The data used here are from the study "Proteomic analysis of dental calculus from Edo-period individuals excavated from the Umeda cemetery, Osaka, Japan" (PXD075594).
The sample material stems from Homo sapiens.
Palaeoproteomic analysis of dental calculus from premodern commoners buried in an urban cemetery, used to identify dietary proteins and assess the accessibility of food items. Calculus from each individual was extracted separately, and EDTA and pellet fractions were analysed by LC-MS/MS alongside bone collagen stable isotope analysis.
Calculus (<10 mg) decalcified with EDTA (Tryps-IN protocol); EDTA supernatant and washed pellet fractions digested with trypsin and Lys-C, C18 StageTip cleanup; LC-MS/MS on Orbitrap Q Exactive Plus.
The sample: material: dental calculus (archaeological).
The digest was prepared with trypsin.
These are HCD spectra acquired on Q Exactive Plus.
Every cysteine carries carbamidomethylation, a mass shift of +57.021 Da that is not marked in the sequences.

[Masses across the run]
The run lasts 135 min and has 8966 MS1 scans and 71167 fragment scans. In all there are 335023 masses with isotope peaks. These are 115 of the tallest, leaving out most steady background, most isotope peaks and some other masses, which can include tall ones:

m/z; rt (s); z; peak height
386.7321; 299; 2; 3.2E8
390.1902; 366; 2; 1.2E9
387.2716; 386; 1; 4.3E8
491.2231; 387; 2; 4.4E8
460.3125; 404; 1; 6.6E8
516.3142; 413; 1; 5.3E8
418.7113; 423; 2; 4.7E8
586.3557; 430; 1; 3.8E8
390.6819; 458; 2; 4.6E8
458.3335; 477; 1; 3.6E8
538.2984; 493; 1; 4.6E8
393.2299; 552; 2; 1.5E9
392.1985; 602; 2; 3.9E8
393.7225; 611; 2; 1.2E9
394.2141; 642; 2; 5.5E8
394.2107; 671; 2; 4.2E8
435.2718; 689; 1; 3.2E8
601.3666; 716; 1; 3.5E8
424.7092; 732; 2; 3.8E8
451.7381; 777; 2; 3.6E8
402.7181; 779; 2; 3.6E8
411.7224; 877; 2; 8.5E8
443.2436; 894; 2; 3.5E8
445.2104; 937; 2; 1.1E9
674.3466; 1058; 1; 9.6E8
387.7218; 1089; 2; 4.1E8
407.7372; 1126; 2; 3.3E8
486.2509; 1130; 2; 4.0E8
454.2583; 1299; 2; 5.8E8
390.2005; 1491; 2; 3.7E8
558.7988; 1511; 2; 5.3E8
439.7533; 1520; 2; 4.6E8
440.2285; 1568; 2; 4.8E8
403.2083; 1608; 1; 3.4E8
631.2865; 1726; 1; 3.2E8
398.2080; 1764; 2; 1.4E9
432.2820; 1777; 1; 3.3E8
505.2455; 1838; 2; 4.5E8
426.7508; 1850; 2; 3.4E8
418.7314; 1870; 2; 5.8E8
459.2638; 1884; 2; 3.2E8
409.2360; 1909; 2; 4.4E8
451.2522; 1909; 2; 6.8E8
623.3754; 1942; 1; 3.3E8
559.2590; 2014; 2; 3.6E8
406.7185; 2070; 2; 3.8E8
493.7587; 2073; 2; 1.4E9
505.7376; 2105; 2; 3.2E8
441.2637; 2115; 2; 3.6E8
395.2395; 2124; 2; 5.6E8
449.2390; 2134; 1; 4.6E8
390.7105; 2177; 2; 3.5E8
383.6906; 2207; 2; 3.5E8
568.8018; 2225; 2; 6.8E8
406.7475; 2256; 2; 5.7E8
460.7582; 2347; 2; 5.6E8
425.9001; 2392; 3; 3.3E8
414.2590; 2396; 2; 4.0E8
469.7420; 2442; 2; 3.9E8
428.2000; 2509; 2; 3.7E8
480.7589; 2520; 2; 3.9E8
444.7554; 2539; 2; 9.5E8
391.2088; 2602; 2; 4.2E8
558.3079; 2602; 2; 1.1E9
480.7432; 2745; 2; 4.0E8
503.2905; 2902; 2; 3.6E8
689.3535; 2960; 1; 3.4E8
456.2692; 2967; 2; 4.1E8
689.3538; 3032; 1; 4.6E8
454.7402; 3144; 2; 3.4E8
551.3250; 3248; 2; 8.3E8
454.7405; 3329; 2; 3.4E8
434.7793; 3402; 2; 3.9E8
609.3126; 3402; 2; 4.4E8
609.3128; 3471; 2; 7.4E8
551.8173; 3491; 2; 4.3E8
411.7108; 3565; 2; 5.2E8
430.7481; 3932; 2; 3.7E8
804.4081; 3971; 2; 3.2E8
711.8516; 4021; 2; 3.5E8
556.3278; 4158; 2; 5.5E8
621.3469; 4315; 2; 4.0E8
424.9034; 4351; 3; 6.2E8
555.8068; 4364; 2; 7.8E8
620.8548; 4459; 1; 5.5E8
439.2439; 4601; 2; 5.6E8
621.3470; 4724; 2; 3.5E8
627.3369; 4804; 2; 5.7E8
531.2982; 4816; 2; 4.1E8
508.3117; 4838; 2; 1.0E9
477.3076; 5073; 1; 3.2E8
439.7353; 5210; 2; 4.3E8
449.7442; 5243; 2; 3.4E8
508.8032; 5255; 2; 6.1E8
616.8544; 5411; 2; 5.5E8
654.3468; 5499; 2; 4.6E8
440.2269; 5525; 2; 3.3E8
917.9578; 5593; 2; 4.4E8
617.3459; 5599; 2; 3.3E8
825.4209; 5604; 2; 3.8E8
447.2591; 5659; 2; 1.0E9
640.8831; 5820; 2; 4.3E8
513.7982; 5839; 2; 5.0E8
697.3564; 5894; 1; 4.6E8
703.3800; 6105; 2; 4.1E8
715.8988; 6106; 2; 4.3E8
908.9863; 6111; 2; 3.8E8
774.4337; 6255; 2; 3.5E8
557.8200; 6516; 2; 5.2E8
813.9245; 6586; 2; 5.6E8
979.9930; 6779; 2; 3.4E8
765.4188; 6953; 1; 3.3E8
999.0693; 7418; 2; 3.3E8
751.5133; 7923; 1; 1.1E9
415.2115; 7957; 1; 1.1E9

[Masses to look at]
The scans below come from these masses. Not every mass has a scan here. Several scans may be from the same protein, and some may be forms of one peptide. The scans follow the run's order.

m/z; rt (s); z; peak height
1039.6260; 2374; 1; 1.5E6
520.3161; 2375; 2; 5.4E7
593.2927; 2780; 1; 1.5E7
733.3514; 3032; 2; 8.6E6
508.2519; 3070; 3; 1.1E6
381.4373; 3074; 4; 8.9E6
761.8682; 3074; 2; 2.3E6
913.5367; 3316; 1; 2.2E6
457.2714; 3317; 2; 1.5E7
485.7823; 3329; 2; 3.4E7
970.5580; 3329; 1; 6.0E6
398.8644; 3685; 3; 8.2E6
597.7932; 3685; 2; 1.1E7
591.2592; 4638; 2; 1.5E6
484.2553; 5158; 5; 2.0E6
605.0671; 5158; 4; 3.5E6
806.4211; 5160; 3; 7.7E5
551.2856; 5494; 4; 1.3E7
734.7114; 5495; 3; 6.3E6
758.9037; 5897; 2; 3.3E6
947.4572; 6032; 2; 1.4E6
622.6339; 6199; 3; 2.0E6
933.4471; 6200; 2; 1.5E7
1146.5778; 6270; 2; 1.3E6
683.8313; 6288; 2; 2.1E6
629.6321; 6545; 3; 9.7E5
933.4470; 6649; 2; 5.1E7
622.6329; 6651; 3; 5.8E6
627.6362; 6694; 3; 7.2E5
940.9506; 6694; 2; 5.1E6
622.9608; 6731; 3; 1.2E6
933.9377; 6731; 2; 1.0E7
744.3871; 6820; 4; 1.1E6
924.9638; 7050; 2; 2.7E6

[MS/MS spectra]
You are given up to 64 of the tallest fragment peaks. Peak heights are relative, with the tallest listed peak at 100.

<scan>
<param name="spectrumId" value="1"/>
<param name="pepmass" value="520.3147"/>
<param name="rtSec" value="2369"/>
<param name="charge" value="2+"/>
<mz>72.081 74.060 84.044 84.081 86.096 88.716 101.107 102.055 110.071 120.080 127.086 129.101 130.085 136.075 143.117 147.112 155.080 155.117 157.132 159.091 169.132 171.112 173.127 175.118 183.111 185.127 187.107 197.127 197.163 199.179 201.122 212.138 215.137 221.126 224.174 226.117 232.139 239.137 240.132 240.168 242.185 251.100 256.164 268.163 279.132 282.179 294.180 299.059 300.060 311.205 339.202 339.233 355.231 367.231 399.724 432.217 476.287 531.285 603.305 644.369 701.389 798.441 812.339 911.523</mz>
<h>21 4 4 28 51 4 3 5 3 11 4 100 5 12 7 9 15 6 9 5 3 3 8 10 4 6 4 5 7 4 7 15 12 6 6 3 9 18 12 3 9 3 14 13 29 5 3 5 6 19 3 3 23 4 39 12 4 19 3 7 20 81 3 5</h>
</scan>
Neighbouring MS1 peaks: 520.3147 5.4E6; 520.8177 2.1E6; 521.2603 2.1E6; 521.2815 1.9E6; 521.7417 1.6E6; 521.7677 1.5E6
What it could be:
1) KLPGIVAEGR (prob. 99%)
Fragment annotation: 72.081 -> imm(V), 84.044 -> imm(E-H2O), 84.081 -> imm(K-NH3), 86.096 -> imm(L/I), 101.107 -> a1, 102.055 -> imm(E), 175.118 -> y1, 224.174 -> b2-H2O, 232.139 -> y2, 242.185 -> b2, 268.163 -> int(LPG), 339.233 -> b3, 367.231 -> int(PGIV), 399.724 -> y8 2+, 432.217 -> y4, 531.285 -> y5, 644.369 -> y6, 701.389 -> y7, 798.441 -> y8, 911.523 -> y9

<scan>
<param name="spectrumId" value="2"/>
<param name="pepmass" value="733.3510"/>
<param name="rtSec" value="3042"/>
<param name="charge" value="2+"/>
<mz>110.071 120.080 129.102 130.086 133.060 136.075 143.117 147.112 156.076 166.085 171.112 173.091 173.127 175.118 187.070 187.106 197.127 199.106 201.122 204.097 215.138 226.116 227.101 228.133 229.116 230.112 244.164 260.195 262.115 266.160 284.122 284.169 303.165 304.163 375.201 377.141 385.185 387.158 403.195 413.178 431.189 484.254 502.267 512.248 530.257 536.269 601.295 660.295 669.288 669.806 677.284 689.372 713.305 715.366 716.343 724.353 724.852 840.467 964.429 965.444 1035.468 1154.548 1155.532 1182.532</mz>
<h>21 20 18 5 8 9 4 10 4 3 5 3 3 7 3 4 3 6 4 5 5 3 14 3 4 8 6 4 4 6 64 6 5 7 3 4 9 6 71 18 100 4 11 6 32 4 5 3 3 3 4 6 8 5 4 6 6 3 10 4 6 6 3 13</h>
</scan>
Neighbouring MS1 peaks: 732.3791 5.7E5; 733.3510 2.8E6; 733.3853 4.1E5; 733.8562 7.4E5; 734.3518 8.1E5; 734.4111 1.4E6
What it could be:
1) RDDLYVSDAFHK (prob. 50%)
Fragment annotation: 110.071 -> imm(H), 120.080 -> imm(F), 129.102 -> y1-H2O, 130.086 -> y1-NH3, 136.075 -> imm(Y), 147.112 -> y1, 266.160 -> y2-H2O, 284.169 -> y2, 387.158 -> b3, 502.267 -> y4, 660.295 -> b11 2+, 724.353 -> precursor-H2O 2+, 724.852 -> precursor-H2O 2+ isotope, 964.429 -> b8, 1035.468 -> b9, 1182.532 -> b10

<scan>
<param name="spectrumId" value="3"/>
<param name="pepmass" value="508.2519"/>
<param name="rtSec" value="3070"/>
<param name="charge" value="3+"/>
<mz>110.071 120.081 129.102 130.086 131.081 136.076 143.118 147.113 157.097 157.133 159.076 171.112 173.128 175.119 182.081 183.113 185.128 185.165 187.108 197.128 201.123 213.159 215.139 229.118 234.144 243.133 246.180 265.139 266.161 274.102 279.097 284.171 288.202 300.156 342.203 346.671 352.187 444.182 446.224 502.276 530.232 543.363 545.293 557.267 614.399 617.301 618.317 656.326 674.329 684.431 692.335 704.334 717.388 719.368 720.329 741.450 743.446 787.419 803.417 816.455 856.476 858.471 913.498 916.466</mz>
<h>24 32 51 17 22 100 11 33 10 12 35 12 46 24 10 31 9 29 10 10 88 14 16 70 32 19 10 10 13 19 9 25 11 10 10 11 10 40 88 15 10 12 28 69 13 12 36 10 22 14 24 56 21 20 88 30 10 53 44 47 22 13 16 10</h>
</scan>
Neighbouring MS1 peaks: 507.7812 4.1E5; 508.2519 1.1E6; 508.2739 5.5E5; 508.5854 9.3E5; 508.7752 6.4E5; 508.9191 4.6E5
What it could be:
1) GRDDLYVSDAFHK (prob. 90%)
Fragment annotation: 110.071 -> imm(H), 120.081 -> imm(F), 129.102 -> y1-H2O, 130.086 -> y1-NH3, 136.076 -> imm(Y), 147.113 -> y1, 266.161 -> y2-H2O, 274.102 -> int(SDA), 284.171 -> y2, 444.182 -> b4, 502.276 -> y4, 557.267 -> b5, 617.301 -> y5, 692.335 -> a6, 704.334 -> y6, 720.329 -> b6

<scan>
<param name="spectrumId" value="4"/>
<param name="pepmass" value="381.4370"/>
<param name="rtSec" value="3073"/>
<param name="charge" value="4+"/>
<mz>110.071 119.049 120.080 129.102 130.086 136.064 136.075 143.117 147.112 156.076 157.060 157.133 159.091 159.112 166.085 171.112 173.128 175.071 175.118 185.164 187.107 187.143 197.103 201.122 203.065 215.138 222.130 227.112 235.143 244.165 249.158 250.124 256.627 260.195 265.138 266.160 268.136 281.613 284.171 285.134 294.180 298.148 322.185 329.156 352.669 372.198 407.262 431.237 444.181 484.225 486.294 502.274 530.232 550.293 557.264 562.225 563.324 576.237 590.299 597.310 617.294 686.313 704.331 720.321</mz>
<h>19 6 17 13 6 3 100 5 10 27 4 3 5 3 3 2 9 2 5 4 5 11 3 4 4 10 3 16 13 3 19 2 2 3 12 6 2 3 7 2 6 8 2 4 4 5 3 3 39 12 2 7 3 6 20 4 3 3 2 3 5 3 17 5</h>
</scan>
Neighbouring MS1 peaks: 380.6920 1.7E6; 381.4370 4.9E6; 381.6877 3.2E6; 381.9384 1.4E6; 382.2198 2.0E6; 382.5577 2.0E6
The same neutral mass as scan 3, at another charge and at about the same time. Recurring here: that scan's b4, b5, b6, y1, y2, y4 and y6.
What it could be:
1) GRDDLYVSDAFHK (prob. 99%)
Fragment annotation: 110.071 -> imm(H), 120.080 -> imm(F), 129.102 -> y1-H2O, 130.086 -> y1-NH3, 136.075 -> imm(Y), 147.112 -> y1, 156.076 -> b3-H2O 2+, 159.112 -> int(VS-CO), 175.071 -> int(SD-CO), 187.107 -> int(VS), 197.103 -> b2-NH3, 203.065 -> int(SD), 266.160 -> y2-H2O, 284.171 -> y2, 285.134 -> int(FH), 329.156 -> b3, 352.669 -> y6 2+, 431.237 -> y3, 444.181 -> b4, 502.274 -> y4, 557.264 -> b5, 704.331 -> y6, 720.321 -> b6

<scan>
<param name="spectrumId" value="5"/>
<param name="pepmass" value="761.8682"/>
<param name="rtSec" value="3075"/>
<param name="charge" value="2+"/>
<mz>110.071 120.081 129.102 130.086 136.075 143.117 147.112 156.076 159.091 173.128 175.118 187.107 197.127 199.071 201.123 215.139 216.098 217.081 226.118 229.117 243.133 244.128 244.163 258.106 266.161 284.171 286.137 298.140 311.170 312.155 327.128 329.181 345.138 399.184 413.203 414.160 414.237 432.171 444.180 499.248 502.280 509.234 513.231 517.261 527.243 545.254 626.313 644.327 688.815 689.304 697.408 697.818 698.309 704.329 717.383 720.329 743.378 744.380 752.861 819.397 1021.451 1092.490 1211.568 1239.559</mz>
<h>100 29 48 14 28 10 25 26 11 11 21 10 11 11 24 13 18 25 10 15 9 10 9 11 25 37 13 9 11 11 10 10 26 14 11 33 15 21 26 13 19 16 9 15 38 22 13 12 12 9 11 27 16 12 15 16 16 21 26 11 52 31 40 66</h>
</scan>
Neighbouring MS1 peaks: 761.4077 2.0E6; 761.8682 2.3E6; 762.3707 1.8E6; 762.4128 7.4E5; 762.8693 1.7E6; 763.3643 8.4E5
Same neutral mass as scan 4, at another charge and at about the same time. Recurring here: that scan's b4, b6, y1, y2, y4 and y6.
What it could be:
1) GRDDLYVSDAFHK (prob. 99%)
Fragment annotation: 110.071 -> imm(H), 120.081 -> imm(F), 129.102 -> y1-H2O, 130.086 -> y1-NH3, 136.075 -> imm(Y), 147.112 -> y1, 266.161 -> y2-H2O, 284.171 -> y2, 444.180 -> b4, 502.280 -> y4, 688.815 -> b12 2+, 704.329 -> y6, 720.329 -> b6, 752.861 -> precursor-H2O 2+, 819.397 -> b7, 1021.451 -> b9, 1092.490 -> b10, 1211.568 -> a11, 1239.559 -> b11

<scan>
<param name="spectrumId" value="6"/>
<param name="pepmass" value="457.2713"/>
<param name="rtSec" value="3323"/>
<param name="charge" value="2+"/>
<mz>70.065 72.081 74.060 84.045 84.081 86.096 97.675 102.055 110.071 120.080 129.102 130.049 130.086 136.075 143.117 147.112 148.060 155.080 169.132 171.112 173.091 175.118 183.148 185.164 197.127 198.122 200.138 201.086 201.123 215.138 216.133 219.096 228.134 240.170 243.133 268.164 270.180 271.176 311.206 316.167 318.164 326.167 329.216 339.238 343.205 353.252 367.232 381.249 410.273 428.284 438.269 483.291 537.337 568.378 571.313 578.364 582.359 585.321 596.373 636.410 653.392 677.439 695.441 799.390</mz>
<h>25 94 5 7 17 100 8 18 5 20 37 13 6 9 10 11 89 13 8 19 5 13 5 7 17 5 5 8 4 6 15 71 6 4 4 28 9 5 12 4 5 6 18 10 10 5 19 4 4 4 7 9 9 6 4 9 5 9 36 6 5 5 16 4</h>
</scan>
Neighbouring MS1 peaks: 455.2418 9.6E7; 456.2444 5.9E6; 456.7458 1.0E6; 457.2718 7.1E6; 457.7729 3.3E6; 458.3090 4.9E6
What it could be:
1) SKLPGIVAE (prob. 99%)
Fragment annotation: 70.065 -> imm(P), 72.081 -> imm(V), 84.045 -> imm(E-H2O), 84.081 -> imm(K-NH3), 86.096 -> imm(L/I), 102.055 -> imm(E), 130.049 -> y1-H2O, 143.117 -> int(GI-CO), 148.060 -> y1, 155.080 -> int(PG), 171.112 -> int(GI), 198.122 -> b2-H2O, 201.086 -> y2-H2O, 216.133 -> b2, 219.096 -> y2, 268.164 -> int(LPG), 270.180 -> int(GIV), 311.206 -> b3-H2O, 318.164 -> y3, 329.216 -> b3, 339.238 -> int(KLP), 367.232 -> int(PGIV), 381.249 -> int(LPGI), 438.269 -> int(PGIVA), 483.291 -> b5, 568.378 -> a6, 578.364 -> b6-H2O, 585.321 -> y6, 596.373 -> b6, 695.441 -> b7

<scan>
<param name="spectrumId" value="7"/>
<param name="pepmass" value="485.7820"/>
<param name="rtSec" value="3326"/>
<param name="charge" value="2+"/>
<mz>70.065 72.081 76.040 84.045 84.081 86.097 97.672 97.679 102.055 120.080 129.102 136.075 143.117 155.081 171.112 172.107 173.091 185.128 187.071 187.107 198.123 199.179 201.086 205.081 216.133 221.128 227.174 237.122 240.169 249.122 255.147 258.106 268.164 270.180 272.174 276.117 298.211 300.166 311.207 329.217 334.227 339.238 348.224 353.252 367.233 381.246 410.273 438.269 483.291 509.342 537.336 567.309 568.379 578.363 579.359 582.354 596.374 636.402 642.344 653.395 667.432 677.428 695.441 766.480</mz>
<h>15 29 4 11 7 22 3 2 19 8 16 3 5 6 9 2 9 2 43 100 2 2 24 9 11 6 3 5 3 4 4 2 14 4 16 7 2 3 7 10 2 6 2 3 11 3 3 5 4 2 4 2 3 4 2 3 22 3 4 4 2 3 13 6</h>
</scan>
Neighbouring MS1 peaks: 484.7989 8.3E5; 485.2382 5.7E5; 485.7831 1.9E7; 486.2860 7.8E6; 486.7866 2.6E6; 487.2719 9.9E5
Compared with scan 6, this peptide measures about 57.02 Da heavier. The peaks in common include that scan's b2, b3, b5, b6 and b7. Shifted by that mass: that scan's y1 to 205.081 (y2 here), y2 to 276.117 (y3 here), y6 to 642.344 (y7 here).
What it could be:
1) SKLPGIVAEG (prob. 99%)
Fragment annotation: 70.065 -> imm(P), 72.081 -> imm(V), 76.040 -> y1, 84.045 -> imm(E-H2O), 84.081 -> imm(K-NH3), 86.097 -> imm(L/I), 102.055 -> imm(E), 187.071 -> y2-H2O, 198.123 -> b2-H2O, 205.081 -> y2, 216.133 -> b2, 258.106 -> y3-H2O, 268.164 -> int(LPG), 270.180 -> int(GIV), 276.117 -> y3, 311.207 -> b3-H2O, 329.217 -> b3, 339.238 -> int(KLP), 348.224 -> b7 2+, 367.233 -> int(PGIV), 381.246 -> int(LPGI), 438.269 -> int(PGIVA), 483.291 -> b5, 567.309 -> int(PGIVAE), 568.379 -> a6, 578.363 -> b6-H2O, 596.374 -> b6, 642.344 -> y7, 677.428 -> b7-H2O, 695.441 -> b7, 766.480 -> b8

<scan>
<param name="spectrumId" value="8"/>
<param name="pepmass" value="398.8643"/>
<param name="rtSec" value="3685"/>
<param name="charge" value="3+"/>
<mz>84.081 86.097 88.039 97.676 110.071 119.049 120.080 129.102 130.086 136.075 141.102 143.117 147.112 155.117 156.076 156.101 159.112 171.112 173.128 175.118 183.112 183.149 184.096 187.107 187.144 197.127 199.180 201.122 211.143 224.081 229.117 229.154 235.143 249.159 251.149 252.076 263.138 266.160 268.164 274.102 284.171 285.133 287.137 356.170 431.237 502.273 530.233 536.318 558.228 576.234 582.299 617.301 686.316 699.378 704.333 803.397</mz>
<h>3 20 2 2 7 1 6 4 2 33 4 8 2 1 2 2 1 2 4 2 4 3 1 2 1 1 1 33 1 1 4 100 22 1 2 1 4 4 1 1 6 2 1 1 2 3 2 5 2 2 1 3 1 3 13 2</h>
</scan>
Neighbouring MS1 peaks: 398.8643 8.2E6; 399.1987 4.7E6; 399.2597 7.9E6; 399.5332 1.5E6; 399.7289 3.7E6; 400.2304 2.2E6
Relative to scan 4, this peptide measures about 328.15 Da lighter. The peaks in common include that scan's y1, y2, y3, y4 and y6. Moved by the same mass: scan 4's b5 to 229.117 (b2 here).
What it could be:
1) DLYVSDAFHK (prob. 99%)
Fragment annotation: 84.081 -> imm(K-NH3), 86.097 -> imm(L/I), 88.039 -> a1, 110.071 -> imm(H), 120.080 -> imm(F), 129.102 -> y1-H2O, 130.086 -> y1-NH3, 136.075 -> imm(Y), 147.112 -> y1, 201.122 -> a2, 229.117 -> b2, 266.160 -> y2-H2O, 274.102 -> int(SDA), 284.171 -> y2, 356.170 -> int(AFH), 431.237 -> y3, 502.273 -> y4, 617.301 -> y5, 686.316 -> y6-H2O, 704.333 -> y6, 803.397 -> y7

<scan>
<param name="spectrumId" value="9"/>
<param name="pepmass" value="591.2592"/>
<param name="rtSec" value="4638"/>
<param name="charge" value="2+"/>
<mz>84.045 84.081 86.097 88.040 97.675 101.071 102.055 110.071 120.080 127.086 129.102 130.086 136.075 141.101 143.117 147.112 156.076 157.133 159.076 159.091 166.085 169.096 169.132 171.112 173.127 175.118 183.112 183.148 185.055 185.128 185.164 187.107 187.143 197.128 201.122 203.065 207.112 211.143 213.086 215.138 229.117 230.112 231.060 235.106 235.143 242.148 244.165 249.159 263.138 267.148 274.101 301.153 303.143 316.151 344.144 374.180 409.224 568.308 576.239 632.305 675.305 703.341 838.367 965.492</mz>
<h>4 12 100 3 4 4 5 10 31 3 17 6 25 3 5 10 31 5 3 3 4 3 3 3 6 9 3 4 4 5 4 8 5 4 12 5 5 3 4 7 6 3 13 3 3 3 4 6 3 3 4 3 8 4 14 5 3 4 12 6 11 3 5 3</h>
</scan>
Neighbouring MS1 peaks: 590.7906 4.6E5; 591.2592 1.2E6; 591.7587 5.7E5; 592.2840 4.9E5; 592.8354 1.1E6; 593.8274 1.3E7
What it could be:
1) DDLYVSDAFH (prob. 99%)
Fragment annotation: 86.097 -> imm(L/I), 88.040 -> a1, 110.071 -> imm(H), 120.080 -> imm(F), 136.075 -> imm(Y), 156.076 -> y1, 169.096 -> int(VS-H2O), 187.107 -> int(VS), 201.122 -> int(DL-CO), 203.065 -> a2, 229.117 -> int(DL), 231.060 -> b2, 235.143 -> int(YV-CO), 263.138 -> int(YV), 274.101 -> int(SDA), 303.143 -> y2, 316.151 -> a3, 344.144 -> b3, 374.180 -> y3, 576.239 -> y5, 675.305 -> y6, 838.367 -> y7

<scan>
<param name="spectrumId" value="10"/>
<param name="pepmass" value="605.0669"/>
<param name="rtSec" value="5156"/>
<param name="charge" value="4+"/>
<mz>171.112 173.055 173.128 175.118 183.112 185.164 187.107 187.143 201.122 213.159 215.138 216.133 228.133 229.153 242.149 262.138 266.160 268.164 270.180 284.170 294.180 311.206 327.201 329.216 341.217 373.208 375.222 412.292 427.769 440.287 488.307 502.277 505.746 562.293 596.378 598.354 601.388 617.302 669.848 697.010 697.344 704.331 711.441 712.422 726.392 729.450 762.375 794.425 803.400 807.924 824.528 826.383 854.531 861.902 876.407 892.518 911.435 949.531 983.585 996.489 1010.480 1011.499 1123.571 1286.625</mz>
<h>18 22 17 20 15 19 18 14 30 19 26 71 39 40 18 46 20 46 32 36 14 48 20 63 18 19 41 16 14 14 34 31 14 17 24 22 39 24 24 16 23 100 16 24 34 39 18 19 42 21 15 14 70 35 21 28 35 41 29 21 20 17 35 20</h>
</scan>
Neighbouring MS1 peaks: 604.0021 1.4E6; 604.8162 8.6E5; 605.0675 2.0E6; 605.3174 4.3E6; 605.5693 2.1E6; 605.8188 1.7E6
Against scan 3, the neutral mass is about 894.50 Da heavier. Shared peaks include that scan's y2, y4, y5 and y6.
What it could be:
1) SKLPGIVAEGRDDLYVSDAFHK (prob. 99%)
Fragment annotation: 216.133 -> b2, 242.149 -> b5 2+, 266.160 -> y2-H2O, 268.164 -> int(LPG), 270.180 -> int(GIV), 284.170 -> y2, 311.206 -> b3-H2O, 329.216 -> b3, 341.217 -> int(GIVA), 502.277 -> y4, 596.378 -> b6, 617.302 -> y5, 669.848 -> b13 2+, 697.010 -> y19 3+, 697.344 -> y19 3+ isotope, 704.331 -> y6, 726.392 -> b14 2+, 803.400 -> y7, 807.924 -> b15 2+, 826.383 -> y14 2+, 861.902 -> y15 2+, 911.435 -> y16 2+, 996.489 -> y18 2+

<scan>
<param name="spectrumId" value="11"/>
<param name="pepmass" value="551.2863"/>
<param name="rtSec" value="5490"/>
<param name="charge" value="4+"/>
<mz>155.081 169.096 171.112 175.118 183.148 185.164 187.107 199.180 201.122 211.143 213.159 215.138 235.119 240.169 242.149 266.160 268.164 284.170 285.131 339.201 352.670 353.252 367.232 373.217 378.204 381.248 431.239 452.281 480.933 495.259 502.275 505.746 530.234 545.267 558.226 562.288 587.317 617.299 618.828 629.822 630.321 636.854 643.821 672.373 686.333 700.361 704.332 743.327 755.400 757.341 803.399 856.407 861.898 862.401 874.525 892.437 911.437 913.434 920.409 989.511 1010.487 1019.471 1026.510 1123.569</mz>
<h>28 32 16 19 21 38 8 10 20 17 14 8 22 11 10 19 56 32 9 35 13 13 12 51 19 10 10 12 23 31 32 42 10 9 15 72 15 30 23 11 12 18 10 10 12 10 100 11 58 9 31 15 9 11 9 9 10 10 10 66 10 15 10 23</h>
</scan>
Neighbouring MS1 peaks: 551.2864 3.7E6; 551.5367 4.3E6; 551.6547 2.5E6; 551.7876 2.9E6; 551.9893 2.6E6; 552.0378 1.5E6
Compared with scan 10, this peptide measures about 215.12 Da lighter. Recurring here: that scan's y2, y4, y5, y6, y7, y15 2+ and y16 2+. Shifted by that mass, divided by the ion's charge: that scan's b6 to 381.248 (b4 here), b13 2+ to 562.288 (b11 2+ here), b14 2+ to 618.828 (b12 2+ here), b15 2+ to 700.361 (b13 2+ here).
What it could be:
1) LPGIVAEGRDDLYVSDAFHK (prob. 99%)
Fragment annotation: 183.148 -> a2, 211.143 -> b2, 240.169 -> a3, 266.160 -> y2-H2O, 268.164 -> b3, 284.170 -> y2, 352.670 -> y6 2+, 353.252 -> a4, 367.232 -> int(PGIV), 381.248 -> b4, 431.239 -> y3, 502.275 -> y4, 562.288 -> b11 2+, 617.299 -> y5, 618.828 -> b12 2+, 700.361 -> b13 2+, 704.332 -> y6, 803.399 -> y7, 861.898 -> y15 2+, 862.401 -> y15 2+ isotope, 911.437 -> y16 2+, 1123.569 -> b11

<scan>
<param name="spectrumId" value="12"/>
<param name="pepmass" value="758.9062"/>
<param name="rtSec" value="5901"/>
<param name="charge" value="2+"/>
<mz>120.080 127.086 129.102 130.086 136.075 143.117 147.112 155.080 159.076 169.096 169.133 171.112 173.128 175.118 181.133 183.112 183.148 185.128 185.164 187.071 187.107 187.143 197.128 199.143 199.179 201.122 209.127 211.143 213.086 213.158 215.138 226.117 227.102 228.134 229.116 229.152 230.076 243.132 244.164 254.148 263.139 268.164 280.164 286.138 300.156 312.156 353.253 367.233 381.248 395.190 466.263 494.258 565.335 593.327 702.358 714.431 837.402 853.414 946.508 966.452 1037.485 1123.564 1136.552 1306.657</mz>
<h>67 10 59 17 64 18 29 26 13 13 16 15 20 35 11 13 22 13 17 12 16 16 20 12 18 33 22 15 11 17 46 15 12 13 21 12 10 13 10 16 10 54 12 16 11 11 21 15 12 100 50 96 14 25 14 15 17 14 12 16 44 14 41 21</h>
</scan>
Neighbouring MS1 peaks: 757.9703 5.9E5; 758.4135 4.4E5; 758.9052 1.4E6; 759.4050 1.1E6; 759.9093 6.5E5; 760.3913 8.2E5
Against scan 11, this peptide measures about 685.32 Da lighter. The peaks in common include that scan's b2, b3, b4 and b11.
What it could be:
1) LPGIVAEGRDDLYV (prob. 99%)
Fragment annotation: 136.075 -> imm(Y), 183.148 -> a2, 211.143 -> b2, 263.139 -> y2-H2O, 268.164 -> b3, 300.156 -> int(VAE), 353.253 -> a4, 367.233 -> int(PGIV), 381.248 -> b4, 702.358 -> y13 2+, 837.402 -> y7, 966.452 -> y8, 1037.485 -> y9, 1123.564 -> b11, 1136.552 -> y10, 1306.657 -> y12

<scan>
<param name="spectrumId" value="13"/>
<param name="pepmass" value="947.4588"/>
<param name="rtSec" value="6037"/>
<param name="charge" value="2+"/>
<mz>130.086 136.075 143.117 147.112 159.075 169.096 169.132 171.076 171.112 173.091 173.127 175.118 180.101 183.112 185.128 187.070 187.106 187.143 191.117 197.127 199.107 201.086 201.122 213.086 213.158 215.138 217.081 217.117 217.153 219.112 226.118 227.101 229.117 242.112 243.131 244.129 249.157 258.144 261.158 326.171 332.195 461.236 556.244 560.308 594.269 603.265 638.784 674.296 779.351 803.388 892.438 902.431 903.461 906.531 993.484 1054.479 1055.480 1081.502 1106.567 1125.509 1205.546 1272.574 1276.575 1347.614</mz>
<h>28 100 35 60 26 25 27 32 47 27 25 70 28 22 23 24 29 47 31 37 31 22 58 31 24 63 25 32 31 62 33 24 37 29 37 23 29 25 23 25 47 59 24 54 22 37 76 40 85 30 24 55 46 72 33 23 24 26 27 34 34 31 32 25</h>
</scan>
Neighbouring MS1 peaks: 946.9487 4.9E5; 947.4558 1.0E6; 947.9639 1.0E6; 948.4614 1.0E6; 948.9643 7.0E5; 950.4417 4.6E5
What it could be:
1) AFLEVNEEGSEAAASTAVV (prob. 99%)
Fragment annotation: 191.117 -> a2, 217.153 -> y2, 219.112 -> b2, 332.195 -> b3, 461.236 -> b4, 560.308 -> b5, 803.388 -> b7, 1205.546 -> b11, 1276.575 -> b12, 1347.614 -> b13

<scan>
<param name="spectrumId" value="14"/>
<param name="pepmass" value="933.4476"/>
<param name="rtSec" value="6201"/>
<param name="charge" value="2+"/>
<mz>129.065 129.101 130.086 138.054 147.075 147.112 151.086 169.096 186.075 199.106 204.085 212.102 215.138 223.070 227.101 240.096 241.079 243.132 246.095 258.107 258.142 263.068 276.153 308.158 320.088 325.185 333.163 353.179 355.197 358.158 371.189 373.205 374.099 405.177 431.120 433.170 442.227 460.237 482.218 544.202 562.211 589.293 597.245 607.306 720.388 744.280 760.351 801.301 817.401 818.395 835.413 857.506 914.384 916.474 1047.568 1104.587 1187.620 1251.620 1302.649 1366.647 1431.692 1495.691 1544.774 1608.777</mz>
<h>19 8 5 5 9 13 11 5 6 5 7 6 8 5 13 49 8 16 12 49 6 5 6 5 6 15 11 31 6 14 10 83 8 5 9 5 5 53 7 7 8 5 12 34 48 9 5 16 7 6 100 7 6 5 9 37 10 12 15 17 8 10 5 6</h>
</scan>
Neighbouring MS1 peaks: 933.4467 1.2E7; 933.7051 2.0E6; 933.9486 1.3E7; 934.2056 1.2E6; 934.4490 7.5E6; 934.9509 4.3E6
What it could be:
1) EQLQ[+0.9840]DM[+15.9949]GLVDLFSPEK (prob. 99%)
Fragment annotation: 129.101 -> y1-H2O, 130.086 -> y1-NH3, 147.112 -> y1, 199.106 -> int(PE-CO), 215.138 -> int(LQ[+0.9840]-CO), 227.101 -> int(PE), 240.096 -> b2-H2O, 241.079 -> b2-NH3, 243.132 -> int(LQ[+0.9840]), 258.107 -> b2, 258.142 -> y2-H2O, 263.068 -> int(DM[+15.9949]), 276.153 -> y2, 320.088 -> int(DM[+15.9949]G), 353.179 -> b3-H2O, 355.197 -> y3-H2O, 358.158 -> int(LQ[+0.9840]D), 371.189 -> b3, 373.205 -> y3, 433.170 -> int(DM[+15.9949]GL), 442.227 -> y4-H2O, 460.237 -> y4, 482.218 -> b4-H2O, 589.293 -> y5-H2O, 597.245 -> b5-H2O, 607.306 -> y5, 720.388 -> y6, 744.280 -> b6-H2O, 801.301 -> b7-H2O, 817.401 -> y7-H2O, 818.395 -> y7-NH3, 835.413 -> y7, 914.384 -> b8-H2O, 916.474 -> y8-H2O, 1047.568 -> y9, 1104.587 -> y10, 1187.620 -> y11-CH4SO, 1251.620 -> y11, 1302.649 -> y12-CH4SO, 1366.647 -> y12, 1431.692 -> y13-CH4SO, 1495.691 -> y13, 1544.774 -> y14-CH4SO, 1608.777 -> y14

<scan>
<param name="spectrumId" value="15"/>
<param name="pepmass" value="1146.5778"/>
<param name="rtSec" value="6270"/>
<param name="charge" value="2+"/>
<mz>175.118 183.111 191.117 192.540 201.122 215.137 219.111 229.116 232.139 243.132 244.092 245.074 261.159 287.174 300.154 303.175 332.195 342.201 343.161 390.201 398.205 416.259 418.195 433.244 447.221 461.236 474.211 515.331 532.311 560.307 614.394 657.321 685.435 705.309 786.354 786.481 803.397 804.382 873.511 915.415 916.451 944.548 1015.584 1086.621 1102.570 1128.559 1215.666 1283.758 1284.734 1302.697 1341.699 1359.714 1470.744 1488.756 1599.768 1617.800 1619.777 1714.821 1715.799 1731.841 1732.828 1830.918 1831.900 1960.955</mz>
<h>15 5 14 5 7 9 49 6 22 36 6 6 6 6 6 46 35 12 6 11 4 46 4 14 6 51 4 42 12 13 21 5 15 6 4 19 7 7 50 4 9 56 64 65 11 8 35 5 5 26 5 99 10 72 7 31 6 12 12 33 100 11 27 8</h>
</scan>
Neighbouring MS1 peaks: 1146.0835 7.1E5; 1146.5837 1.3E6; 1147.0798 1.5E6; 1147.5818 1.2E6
Against scan 13, this peptide measures about 398.24 Da heavier. Recurring here: scan 13's b2, b3, b4 and b5.
What it could be:
1) AFLEVN[+0.9840]EEGSEAAASTAVVIAGR (prob. 50%)
2) AFLEVNEEGSEAAASTAVVIAGR isolated at M+1 (prob. 45%)
Either deamidation, or the instrument picked a heavier isotope.
Fragment annotation under the best match: 175.118 -> y1, 191.117 -> a2, 201.122 -> int(EV-CO), 215.137 -> int(LE-CO), 219.111 -> b2, 229.116 -> int(EV), 232.139 -> y2, 243.132 -> int(LE), 245.074 -> int(N[+0.9840]E), 261.159 -> int(FL), 303.175 -> y3, 332.195 -> b3, 342.201 -> int(LEV), 343.161 -> int(EAAA), 390.201 -> int(FLE), 416.259 -> y4, 433.244 -> a4, 461.236 -> b4, 515.331 -> y5, 532.311 -> a5, 560.307 -> b5, 614.394 -> y6, 657.321 -> b6-H2O, 685.435 -> y7, 786.481 -> y8, 873.511 -> y9, 916.451 -> y19 2+, 944.548 -> y10, 1015.584 -> y11, 1086.621 -> y12, 1215.666 -> y13, 1302.697 -> y14, 1341.699 -> y15-H2O, 1359.714 -> y15, 1470.744 -> y16-H2O, 1488.756 -> y16, 1617.800 -> y17, 1714.821 -> y18-H2O, 1715.799 -> y18-NH3, 1732.828 -> y18, 1831.900 -> y19

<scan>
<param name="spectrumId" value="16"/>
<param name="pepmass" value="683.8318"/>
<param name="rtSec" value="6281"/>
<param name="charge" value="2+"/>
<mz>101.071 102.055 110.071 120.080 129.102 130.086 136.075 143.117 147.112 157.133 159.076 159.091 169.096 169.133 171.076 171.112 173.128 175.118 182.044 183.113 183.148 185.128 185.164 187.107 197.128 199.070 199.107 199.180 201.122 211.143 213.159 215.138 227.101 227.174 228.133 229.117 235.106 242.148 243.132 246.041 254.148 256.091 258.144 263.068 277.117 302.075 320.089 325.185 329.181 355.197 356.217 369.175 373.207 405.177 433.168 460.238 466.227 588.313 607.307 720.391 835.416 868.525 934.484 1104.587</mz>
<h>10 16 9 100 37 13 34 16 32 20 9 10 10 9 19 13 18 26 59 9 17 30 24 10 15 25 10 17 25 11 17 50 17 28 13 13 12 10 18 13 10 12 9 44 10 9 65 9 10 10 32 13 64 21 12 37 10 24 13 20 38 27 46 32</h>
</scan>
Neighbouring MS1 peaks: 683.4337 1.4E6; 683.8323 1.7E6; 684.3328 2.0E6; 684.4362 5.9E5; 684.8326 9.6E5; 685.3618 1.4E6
Against scan 14, the neutral mass is about 499.23 Da lighter. Recurring here: scan 14's y1, y3, y4, y5, y6, y7 and y10.
What it could be:
1) DM[+15.9949]GLVDLFSPEK (prob. 99%)
Fragment annotation: 102.055 -> imm(E), 120.080 -> imm(F), 129.102 -> y1-H2O, 130.086 -> y1-NH3, 147.112 -> y1, 199.070 -> b2-CH4SO, 256.091 -> b3-CH4SO, 258.144 -> y2-H2O, 263.068 -> b2, 320.089 -> b3, 355.197 -> y3-H2O, 369.175 -> b4-CH4SO, 373.207 -> y3, 405.177 -> a4, 433.168 -> b4, 460.238 -> y4, 607.307 -> y5, 720.391 -> y6, 835.416 -> y7, 934.484 -> y8, 1104.587 -> y10

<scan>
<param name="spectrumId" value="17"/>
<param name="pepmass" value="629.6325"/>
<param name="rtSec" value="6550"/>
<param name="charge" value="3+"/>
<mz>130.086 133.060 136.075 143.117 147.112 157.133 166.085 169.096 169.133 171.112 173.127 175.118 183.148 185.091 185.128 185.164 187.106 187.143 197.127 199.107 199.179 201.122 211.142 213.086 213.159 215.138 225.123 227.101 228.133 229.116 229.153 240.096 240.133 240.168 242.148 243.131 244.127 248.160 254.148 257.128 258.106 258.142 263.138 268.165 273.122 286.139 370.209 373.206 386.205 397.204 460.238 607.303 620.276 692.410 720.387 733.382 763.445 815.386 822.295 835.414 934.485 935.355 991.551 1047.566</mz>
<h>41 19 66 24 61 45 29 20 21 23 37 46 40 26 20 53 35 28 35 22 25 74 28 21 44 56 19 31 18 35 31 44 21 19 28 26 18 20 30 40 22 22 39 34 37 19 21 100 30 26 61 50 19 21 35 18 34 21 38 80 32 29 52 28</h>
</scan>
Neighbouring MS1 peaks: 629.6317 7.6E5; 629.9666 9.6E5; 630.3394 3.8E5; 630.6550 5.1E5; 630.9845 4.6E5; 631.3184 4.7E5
Compared with scan 14, this peptide measures about 21.00 Da heavier. The peaks in common include scan 14's b2, y1, y3, y4, y5, y6, y7 and y9.
What it could be:
1) EQLQDM[+15.9949]GLVDLFSPEK with a sodium ion in place of a proton (+21.982 Da) (unlocalised) (prob. 90%)
Fragment annotation: 130.086 -> y1-NH3, 147.112 -> y1, 187.106 -> y3 2+, 240.096 -> b2-H2O, 258.106 -> b2, 258.142 -> y2-H2O, 370.209 -> int(QLQ), 373.206 -> y3, 460.238 -> y4, 607.303 -> y5, 720.387 -> y6, 815.386 -> y14 2+, 822.295 -> b7-H2O, 835.414 -> y7, 934.485 -> y8, 1047.566 -> y9

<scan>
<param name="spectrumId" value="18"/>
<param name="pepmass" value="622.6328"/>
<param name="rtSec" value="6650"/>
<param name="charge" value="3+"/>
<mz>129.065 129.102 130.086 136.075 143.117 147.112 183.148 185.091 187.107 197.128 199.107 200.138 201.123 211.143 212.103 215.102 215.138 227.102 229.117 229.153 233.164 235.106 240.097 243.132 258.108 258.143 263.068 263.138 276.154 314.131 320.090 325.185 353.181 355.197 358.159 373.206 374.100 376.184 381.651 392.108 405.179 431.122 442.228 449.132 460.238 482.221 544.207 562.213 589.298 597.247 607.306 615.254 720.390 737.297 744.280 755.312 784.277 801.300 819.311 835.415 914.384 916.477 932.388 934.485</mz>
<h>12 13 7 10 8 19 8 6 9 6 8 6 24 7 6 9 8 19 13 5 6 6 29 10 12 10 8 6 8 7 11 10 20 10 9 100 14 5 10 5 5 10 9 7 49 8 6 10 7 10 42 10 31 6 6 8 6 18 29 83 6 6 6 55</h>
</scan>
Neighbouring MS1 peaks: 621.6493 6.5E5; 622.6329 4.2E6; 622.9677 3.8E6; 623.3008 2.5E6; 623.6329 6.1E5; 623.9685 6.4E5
The same neutral mass as scan 14, at another charge, but 7 min later. Recurring here: scan 14's b2, y1, y2, y3, y4, y5, y6 and y7.
What it could be:
1) EQLQ[+0.9840]DM[+15.9949]GLVDLFSPEK (prob. 98%)
Fragment annotation: 129.102 -> y1-H2O, 130.086 -> y1-NH3, 147.112 -> y1, 185.091 -> int(SP), 187.107 -> y3 2+, 199.107 -> int(PE-CO), 201.123 -> int(DL-CO), 215.102 -> int(VD), 215.138 -> int(LQ[+0.9840]-CO), 227.102 -> int(PE), 229.117 -> int(DL), 235.106 -> int(FS), 240.097 -> b2-H2O, 243.132 -> int(LQ[+0.9840]), 258.108 -> b2, 258.143 -> y2-H2O, 263.068 -> int(DM[+15.9949]), 276.154 -> y2, 314.131 -> int(SPE), 320.090 -> int(DM[+15.9949]G), 353.181 -> b3-H2O, 355.197 -> y3-H2O, 358.159 -> int(LQ[+0.9840]D), 373.206 -> y3, 376.184 -> int(DLF), 392.108 -> int(Q[+0.9840]DM[+15.9949]), 442.228 -> y4-H2O, 449.132 -> int(Q[+0.9840]DM[+15.9949]G), 460.238 -> y4, 482.221 -> b4-H2O, 589.298 -> y5-H2O, 597.247 -> b5-H2O, 607.306 -> y5, 615.254 -> b5, 720.390 -> y6, 744.280 -> b6-H2O, 801.300 -> b7-H2O, 819.311 -> b7, 835.415 -> y7, 914.384 -> b8-H2O, 916.477 -> y8-H2O, 934.485 -> y8

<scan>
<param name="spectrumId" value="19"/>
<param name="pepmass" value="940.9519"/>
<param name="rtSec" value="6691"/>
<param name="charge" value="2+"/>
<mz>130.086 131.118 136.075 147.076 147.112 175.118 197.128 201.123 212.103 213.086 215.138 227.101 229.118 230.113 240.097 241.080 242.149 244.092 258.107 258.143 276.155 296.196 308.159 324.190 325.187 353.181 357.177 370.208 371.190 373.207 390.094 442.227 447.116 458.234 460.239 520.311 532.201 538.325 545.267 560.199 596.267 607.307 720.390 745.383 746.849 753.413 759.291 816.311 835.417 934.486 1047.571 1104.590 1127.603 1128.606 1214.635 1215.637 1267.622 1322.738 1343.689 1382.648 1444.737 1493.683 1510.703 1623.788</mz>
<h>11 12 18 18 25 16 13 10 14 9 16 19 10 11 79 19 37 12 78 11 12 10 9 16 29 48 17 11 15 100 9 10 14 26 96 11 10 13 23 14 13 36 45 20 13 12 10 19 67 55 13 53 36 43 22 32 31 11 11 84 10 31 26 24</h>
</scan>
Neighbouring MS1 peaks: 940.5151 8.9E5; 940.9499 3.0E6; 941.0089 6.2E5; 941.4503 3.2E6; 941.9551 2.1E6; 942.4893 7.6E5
Against scan 17, the neutral mass is about 5.99 Da lighter. Shared peaks include that scan's y1, y3, y4, y5, y6, y7, y8 and y9.
What it could be:
1) EQLQDM[+31.9898]GLVDLFSPEK (prob. 90%)
Fragment annotation: 130.086 -> y1-NH3, 147.112 -> y1, 201.123 -> int(DL-CO), 227.101 -> int(PE), 229.118 -> int(DL), 230.113 -> a2, 240.097 -> b2-H2O, 241.080 -> b2-NH3, 242.149 -> int(QL), 244.092 -> int(QD), 258.107 -> b2, 258.143 -> y2-H2O, 276.155 -> y2, 353.181 -> b3-H2O, 357.177 -> int(LQD), 370.208 -> int(QLQ), 371.190 -> b3, 373.207 -> y3, 442.227 -> y4-H2O, 460.239 -> y4, 596.267 -> b5-H2O, 607.307 -> y5, 720.390 -> y6, 746.849 -> y13-H2O 2+, 759.291 -> b6-H2O, 816.311 -> b7-H2O, 835.417 -> y7, 934.486 -> y8, 1047.571 -> y9, 1104.590 -> y10, 1267.622 -> y11, 1382.648 -> y12, 1493.683 -> y13-NH3, 1510.703 -> y13, 1623.788 -> y14

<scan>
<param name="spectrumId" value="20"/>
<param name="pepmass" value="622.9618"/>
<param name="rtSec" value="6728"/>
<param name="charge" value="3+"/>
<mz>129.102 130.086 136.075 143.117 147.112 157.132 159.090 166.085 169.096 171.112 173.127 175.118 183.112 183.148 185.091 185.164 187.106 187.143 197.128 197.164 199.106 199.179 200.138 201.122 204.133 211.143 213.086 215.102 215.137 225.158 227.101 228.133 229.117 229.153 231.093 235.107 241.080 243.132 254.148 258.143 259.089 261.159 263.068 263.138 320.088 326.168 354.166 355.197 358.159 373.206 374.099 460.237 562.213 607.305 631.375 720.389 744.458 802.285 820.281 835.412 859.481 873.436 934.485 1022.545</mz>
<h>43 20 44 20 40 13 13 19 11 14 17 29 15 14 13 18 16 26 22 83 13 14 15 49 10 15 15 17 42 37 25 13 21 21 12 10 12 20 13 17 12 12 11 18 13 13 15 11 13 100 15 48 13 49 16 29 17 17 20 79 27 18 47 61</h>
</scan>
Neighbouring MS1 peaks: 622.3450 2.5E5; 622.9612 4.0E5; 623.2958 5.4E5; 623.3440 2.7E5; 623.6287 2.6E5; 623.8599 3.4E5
Relative to scan 14, this peptide measures about 0.98 Da heavier. Recurring here: scan 14's y1, y3, y4, y5, y6 and y7. Moved by the same mass: that scan's b2 to 259.089.
What it could be:
1) EQ[+0.9840]LQ[+0.9840]DM[+15.9949]GLVDLFSPEK (prob. 90%)
2) EQ[+0.9840]LQDM[+15.9949]GLVDLFSPEK isolated at M+1 (prob. 5%)
Either deamidation, or the instrument picked a heavier isotope.
Fragment annotation under the best match: 129.102 -> y1-H2O, 130.086 -> y1-NH3, 147.112 -> y1, 187.106 -> y3 2+, 231.093 -> a2, 241.080 -> b2-H2O, 258.143 -> y2-H2O, 259.089 -> b2, 320.088 -> int(DM[+15.9949]G), 354.166 -> b3-H2O, 355.197 -> y3-H2O, 358.159 -> int(LQ[+0.9840]D), 373.206 -> y3, 460.237 -> y4, 607.305 -> y5, 720.389 -> y6, 802.285 -> b7-H2O, 835.412 -> y7, 934.485 -> y8

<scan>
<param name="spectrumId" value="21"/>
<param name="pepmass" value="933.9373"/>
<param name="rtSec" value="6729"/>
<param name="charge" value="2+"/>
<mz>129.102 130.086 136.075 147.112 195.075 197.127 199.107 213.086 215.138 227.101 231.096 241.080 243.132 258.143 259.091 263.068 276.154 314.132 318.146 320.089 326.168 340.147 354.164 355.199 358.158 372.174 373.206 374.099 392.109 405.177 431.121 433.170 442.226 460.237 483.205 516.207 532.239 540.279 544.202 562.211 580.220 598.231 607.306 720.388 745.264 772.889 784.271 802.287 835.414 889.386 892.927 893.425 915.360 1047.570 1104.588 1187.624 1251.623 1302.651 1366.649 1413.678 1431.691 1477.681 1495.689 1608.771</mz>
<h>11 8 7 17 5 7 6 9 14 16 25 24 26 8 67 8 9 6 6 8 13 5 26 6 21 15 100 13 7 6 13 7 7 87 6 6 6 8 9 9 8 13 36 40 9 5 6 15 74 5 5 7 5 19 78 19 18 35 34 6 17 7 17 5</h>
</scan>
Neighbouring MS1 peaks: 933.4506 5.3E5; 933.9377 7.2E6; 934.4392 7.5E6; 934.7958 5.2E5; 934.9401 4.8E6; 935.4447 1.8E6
The same neutral mass as scan 20, in a different charge state and at about the same time. Recurring here: that scan's b2, y1, y3, y4, y5, y6 and y7.
What it could be:
1) EQ[+0.9840]LQ[+0.9840]DM[+15.9949]GLVDLFSPEK (prob. 98%)
Fragment annotation: 129.102 -> y1-H2O, 130.086 -> y1-NH3, 147.112 -> y1, 199.107 -> int(PE-CO), 215.138 -> int(Q[+0.9840]L-CO), 227.101 -> int(PE), 231.096 -> a2, 241.080 -> b2-H2O, 243.132 -> int(Q[+0.9840]L), 258.143 -> y2-H2O, 259.091 -> b2, 263.068 -> int(DM[+15.9949]), 276.154 -> y2, 314.132 -> int(SPE), 318.146 -> int(M[+15.9949]GL), 320.089 -> int(DM[+15.9949]G), 354.164 -> b3-H2O, 355.199 -> y3-H2O, 358.158 -> int(LQ[+0.9840]D), 372.174 -> b3, 373.206 -> y3, 392.109 -> int(Q[+0.9840]DM[+15.9949]), 433.170 -> int(DM[+15.9949]GL), 442.226 -> y4-H2O, 460.237 -> y4, 483.205 -> b4-H2O, 598.231 -> b5-H2O, 607.306 -> y5, 720.388 -> y6, 745.264 -> b6-H2O, 802.287 -> b7-H2O, 835.414 -> y7, 1047.570 -> y9, 1104.588 -> y10, 1187.624 -> y11-CH4SO, 1251.623 -> y11, 1302.651 -> y12-CH4SO, 1366.649 -> y12, 1431.691 -> y13-CH4SO, 1477.681 -> y13-H2O, 1495.689 -> y13, 1608.771 -> y14

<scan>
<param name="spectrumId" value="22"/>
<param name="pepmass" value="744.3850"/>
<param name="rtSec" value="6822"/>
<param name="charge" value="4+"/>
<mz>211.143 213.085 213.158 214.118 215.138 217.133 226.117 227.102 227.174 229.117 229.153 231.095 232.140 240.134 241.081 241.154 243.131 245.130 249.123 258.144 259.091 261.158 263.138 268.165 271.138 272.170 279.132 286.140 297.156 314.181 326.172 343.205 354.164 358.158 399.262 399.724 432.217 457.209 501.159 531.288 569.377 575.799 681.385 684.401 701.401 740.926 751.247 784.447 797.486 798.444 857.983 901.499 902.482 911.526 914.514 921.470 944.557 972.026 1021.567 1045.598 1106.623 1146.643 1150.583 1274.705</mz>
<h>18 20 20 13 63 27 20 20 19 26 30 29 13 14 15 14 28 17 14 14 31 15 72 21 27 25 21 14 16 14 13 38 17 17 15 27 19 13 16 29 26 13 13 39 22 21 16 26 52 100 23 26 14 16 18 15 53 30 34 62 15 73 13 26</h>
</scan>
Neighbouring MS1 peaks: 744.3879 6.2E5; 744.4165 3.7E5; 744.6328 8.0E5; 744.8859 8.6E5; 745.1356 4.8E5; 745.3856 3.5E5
What it could be:
1) EQ[+0.9840]LQDM[+15.9949]GLVDLFSPEKSKLPGIVAEGR isolated at M+1 (prob. 80%)
2) EQ[+0.9840]LQ[+0.9840]DM[+15.9949]GLVDLFSPEKSKLPGIVAEGR (prob. 10%)
Either deamidation, or the instrument picked a heavier isotope.
Fragment annotation under the best match: 231.095 -> a2, 232.140 -> y2, 241.081 -> b2-H2O, 259.091 -> b2, 268.165 -> int(LPG), 314.181 -> y6-NH3 2+, 354.164 -> b3-H2O, 399.724 -> y8 2+, 432.217 -> y4, 531.288 -> y5, 681.385 -> y19 3+, 701.401 -> y7, 740.926 -> y14 2+, 784.447 -> y15 2+, 798.444 -> y8, 857.983 -> y16 2+, 911.526 -> y9, 914.514 -> y17 2+, 972.026 -> y18 2+, 1021.567 -> y19 2+, 1106.623 -> y21 2+

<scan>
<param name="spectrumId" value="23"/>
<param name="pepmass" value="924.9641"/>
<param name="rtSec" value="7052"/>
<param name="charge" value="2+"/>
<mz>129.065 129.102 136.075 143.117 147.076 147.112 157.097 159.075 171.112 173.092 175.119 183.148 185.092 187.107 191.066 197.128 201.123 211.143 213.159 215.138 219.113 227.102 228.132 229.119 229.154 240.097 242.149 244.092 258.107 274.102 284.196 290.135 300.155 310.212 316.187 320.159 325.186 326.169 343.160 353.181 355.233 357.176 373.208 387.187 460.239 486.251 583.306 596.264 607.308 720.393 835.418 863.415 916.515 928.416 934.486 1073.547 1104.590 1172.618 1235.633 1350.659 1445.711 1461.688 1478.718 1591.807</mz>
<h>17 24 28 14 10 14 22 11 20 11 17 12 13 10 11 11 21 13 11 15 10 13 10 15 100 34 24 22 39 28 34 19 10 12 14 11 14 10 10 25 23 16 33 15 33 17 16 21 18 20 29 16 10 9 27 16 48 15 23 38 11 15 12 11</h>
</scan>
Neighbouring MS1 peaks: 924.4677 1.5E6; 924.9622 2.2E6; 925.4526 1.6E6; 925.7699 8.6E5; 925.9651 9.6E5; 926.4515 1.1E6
Compared with scan 19, this peptide measures about 31.98 Da lighter. The peaks in common include scan 19's y1, y3, y4, y5, y6, y7, y8 and y10. Moved by the same mass: that scan's y11 to 1235.633, y12 to 1350.659, y13 to 1478.718, y14 to 1591.807.
What it could be:
1) EQLQDMGLVDLFSPEK (prob. 90%)
Fragment annotation: 129.102 -> y1-H2O, 147.112 -> y1, 240.097 -> b2-H2O, 258.107 -> b2, 353.181 -> b3-H2O, 357.176 -> int(LQD), 373.208 -> y3, 460.239 -> y4, 596.264 -> b5-H2O, 607.308 -> y5, 720.393 -> y6, 835.418 -> y7, 934.486 -> y8, 1104.590 -> y10, 1235.633 -> y11, 1350.659 -> y12, 1461.688 -> y13-NH3, 1478.718 -> y13, 1591.807 -> y14

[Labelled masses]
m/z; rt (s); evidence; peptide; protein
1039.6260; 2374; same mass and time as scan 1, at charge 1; KLPGIVAEGR; SERPINC1
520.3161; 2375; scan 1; KLPGIVAEGR; SERPINC1
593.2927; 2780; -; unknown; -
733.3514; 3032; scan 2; RDDLYVSDAFHK (only a guess); SERPINC1, if the peptide is right
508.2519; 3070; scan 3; GRDDLYVSDAFHK; SERPINC1
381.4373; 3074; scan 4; GRDDLYVSDAFHK; SERPINC1
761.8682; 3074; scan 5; GRDDLYVSDAFHK; SERPINC1
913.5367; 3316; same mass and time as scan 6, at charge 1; SKLPGIVAE; SERPINC1
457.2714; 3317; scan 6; SKLPGIVAE; SERPINC1
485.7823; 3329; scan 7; SKLPGIVAEG; SERPINC1
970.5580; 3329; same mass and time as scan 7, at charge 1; SKLPGIVAEG; SERPINC1
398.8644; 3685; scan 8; DLYVSDAFHK; SERPINC1
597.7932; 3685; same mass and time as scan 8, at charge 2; DLYVSDAFHK; SERPINC1
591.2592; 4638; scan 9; DDLYVSDAFH; SERPINC1
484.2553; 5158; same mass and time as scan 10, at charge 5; SKLPGIVAEGRDDLYVSDAFHK; SERPINC1
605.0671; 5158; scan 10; SKLPGIVAEGRDDLYVSDAFHK; SERPINC1
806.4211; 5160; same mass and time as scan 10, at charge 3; SKLPGIVAEGRDDLYVSDAFHK; SERPINC1
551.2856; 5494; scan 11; LPGIVAEGRDDLYVSDAFHK; SERPINC1
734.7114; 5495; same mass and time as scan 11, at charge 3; LPGIVAEGRDDLYVSDAFHK; SERPINC1
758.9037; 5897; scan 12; LPGIVAEGRDDLYV; SERPINC1
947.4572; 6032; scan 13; AFLEVNEEGSEAAASTAVV; SERPINC1
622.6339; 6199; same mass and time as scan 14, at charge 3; EQLQ[+0.9840]DM[+15.9949]GLVDLFSPEK; SERPINC1
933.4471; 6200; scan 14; EQLQ[+0.9840]DM[+15.9949]GLVDLFSPEK; SERPINC1
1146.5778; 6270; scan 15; AFLEVN[+0.9840]EEGSEAAASTAVVIAGR (uncertain); SERPINC1
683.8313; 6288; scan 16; DM[+15.9949]GLVDLFSPEK; SERPINC1
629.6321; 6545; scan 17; EQLQDM[+15.9949]GLVDLFSPEK + a sodium ion in place of a proton (+21.982 Da) (site open); SERPINC1
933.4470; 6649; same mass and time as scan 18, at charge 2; EQLQ[+0.9840]DM[+15.9949]GLVDLFSPEK; SERPINC1
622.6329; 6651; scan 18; EQLQ[+0.9840]DM[+15.9949]GLVDLFSPEK; SERPINC1
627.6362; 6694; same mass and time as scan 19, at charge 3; EQLQDM[+31.9898]GLVDLFSPEK; SERPINC1
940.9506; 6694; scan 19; EQLQDM[+31.9898]GLVDLFSPEK; SERPINC1
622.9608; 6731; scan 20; EQ[+0.9840]LQ[+0.9840]DM[+15.9949]GLVDLFSPEK; SERPINC1
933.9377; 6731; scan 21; EQ[+0.9840]LQ[+0.9840]DM[+15.9949]GLVDLFSPEK; SERPINC1
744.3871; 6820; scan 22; EQ[+0.9840]LQDM[+15.9949]GLVDLFSPEKSKLPGIVAEGR isolated at M+1 (uncertain); SERPINC1
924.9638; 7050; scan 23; EQLQDMGLVDLFSPEK; SERPINC1

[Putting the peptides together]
- Scans 1, 3, 4, 5, 6, 7, 8, 9, 10, 11, 12, 13, 14, 15, 16, 17, 18, 19, 20, 21, 22 and 23: 14 peptides of Antithrombin-III (SERPINC1, P01008). These scans cover residues 365-425 of its 464 residues. Scan 2 may belong here too.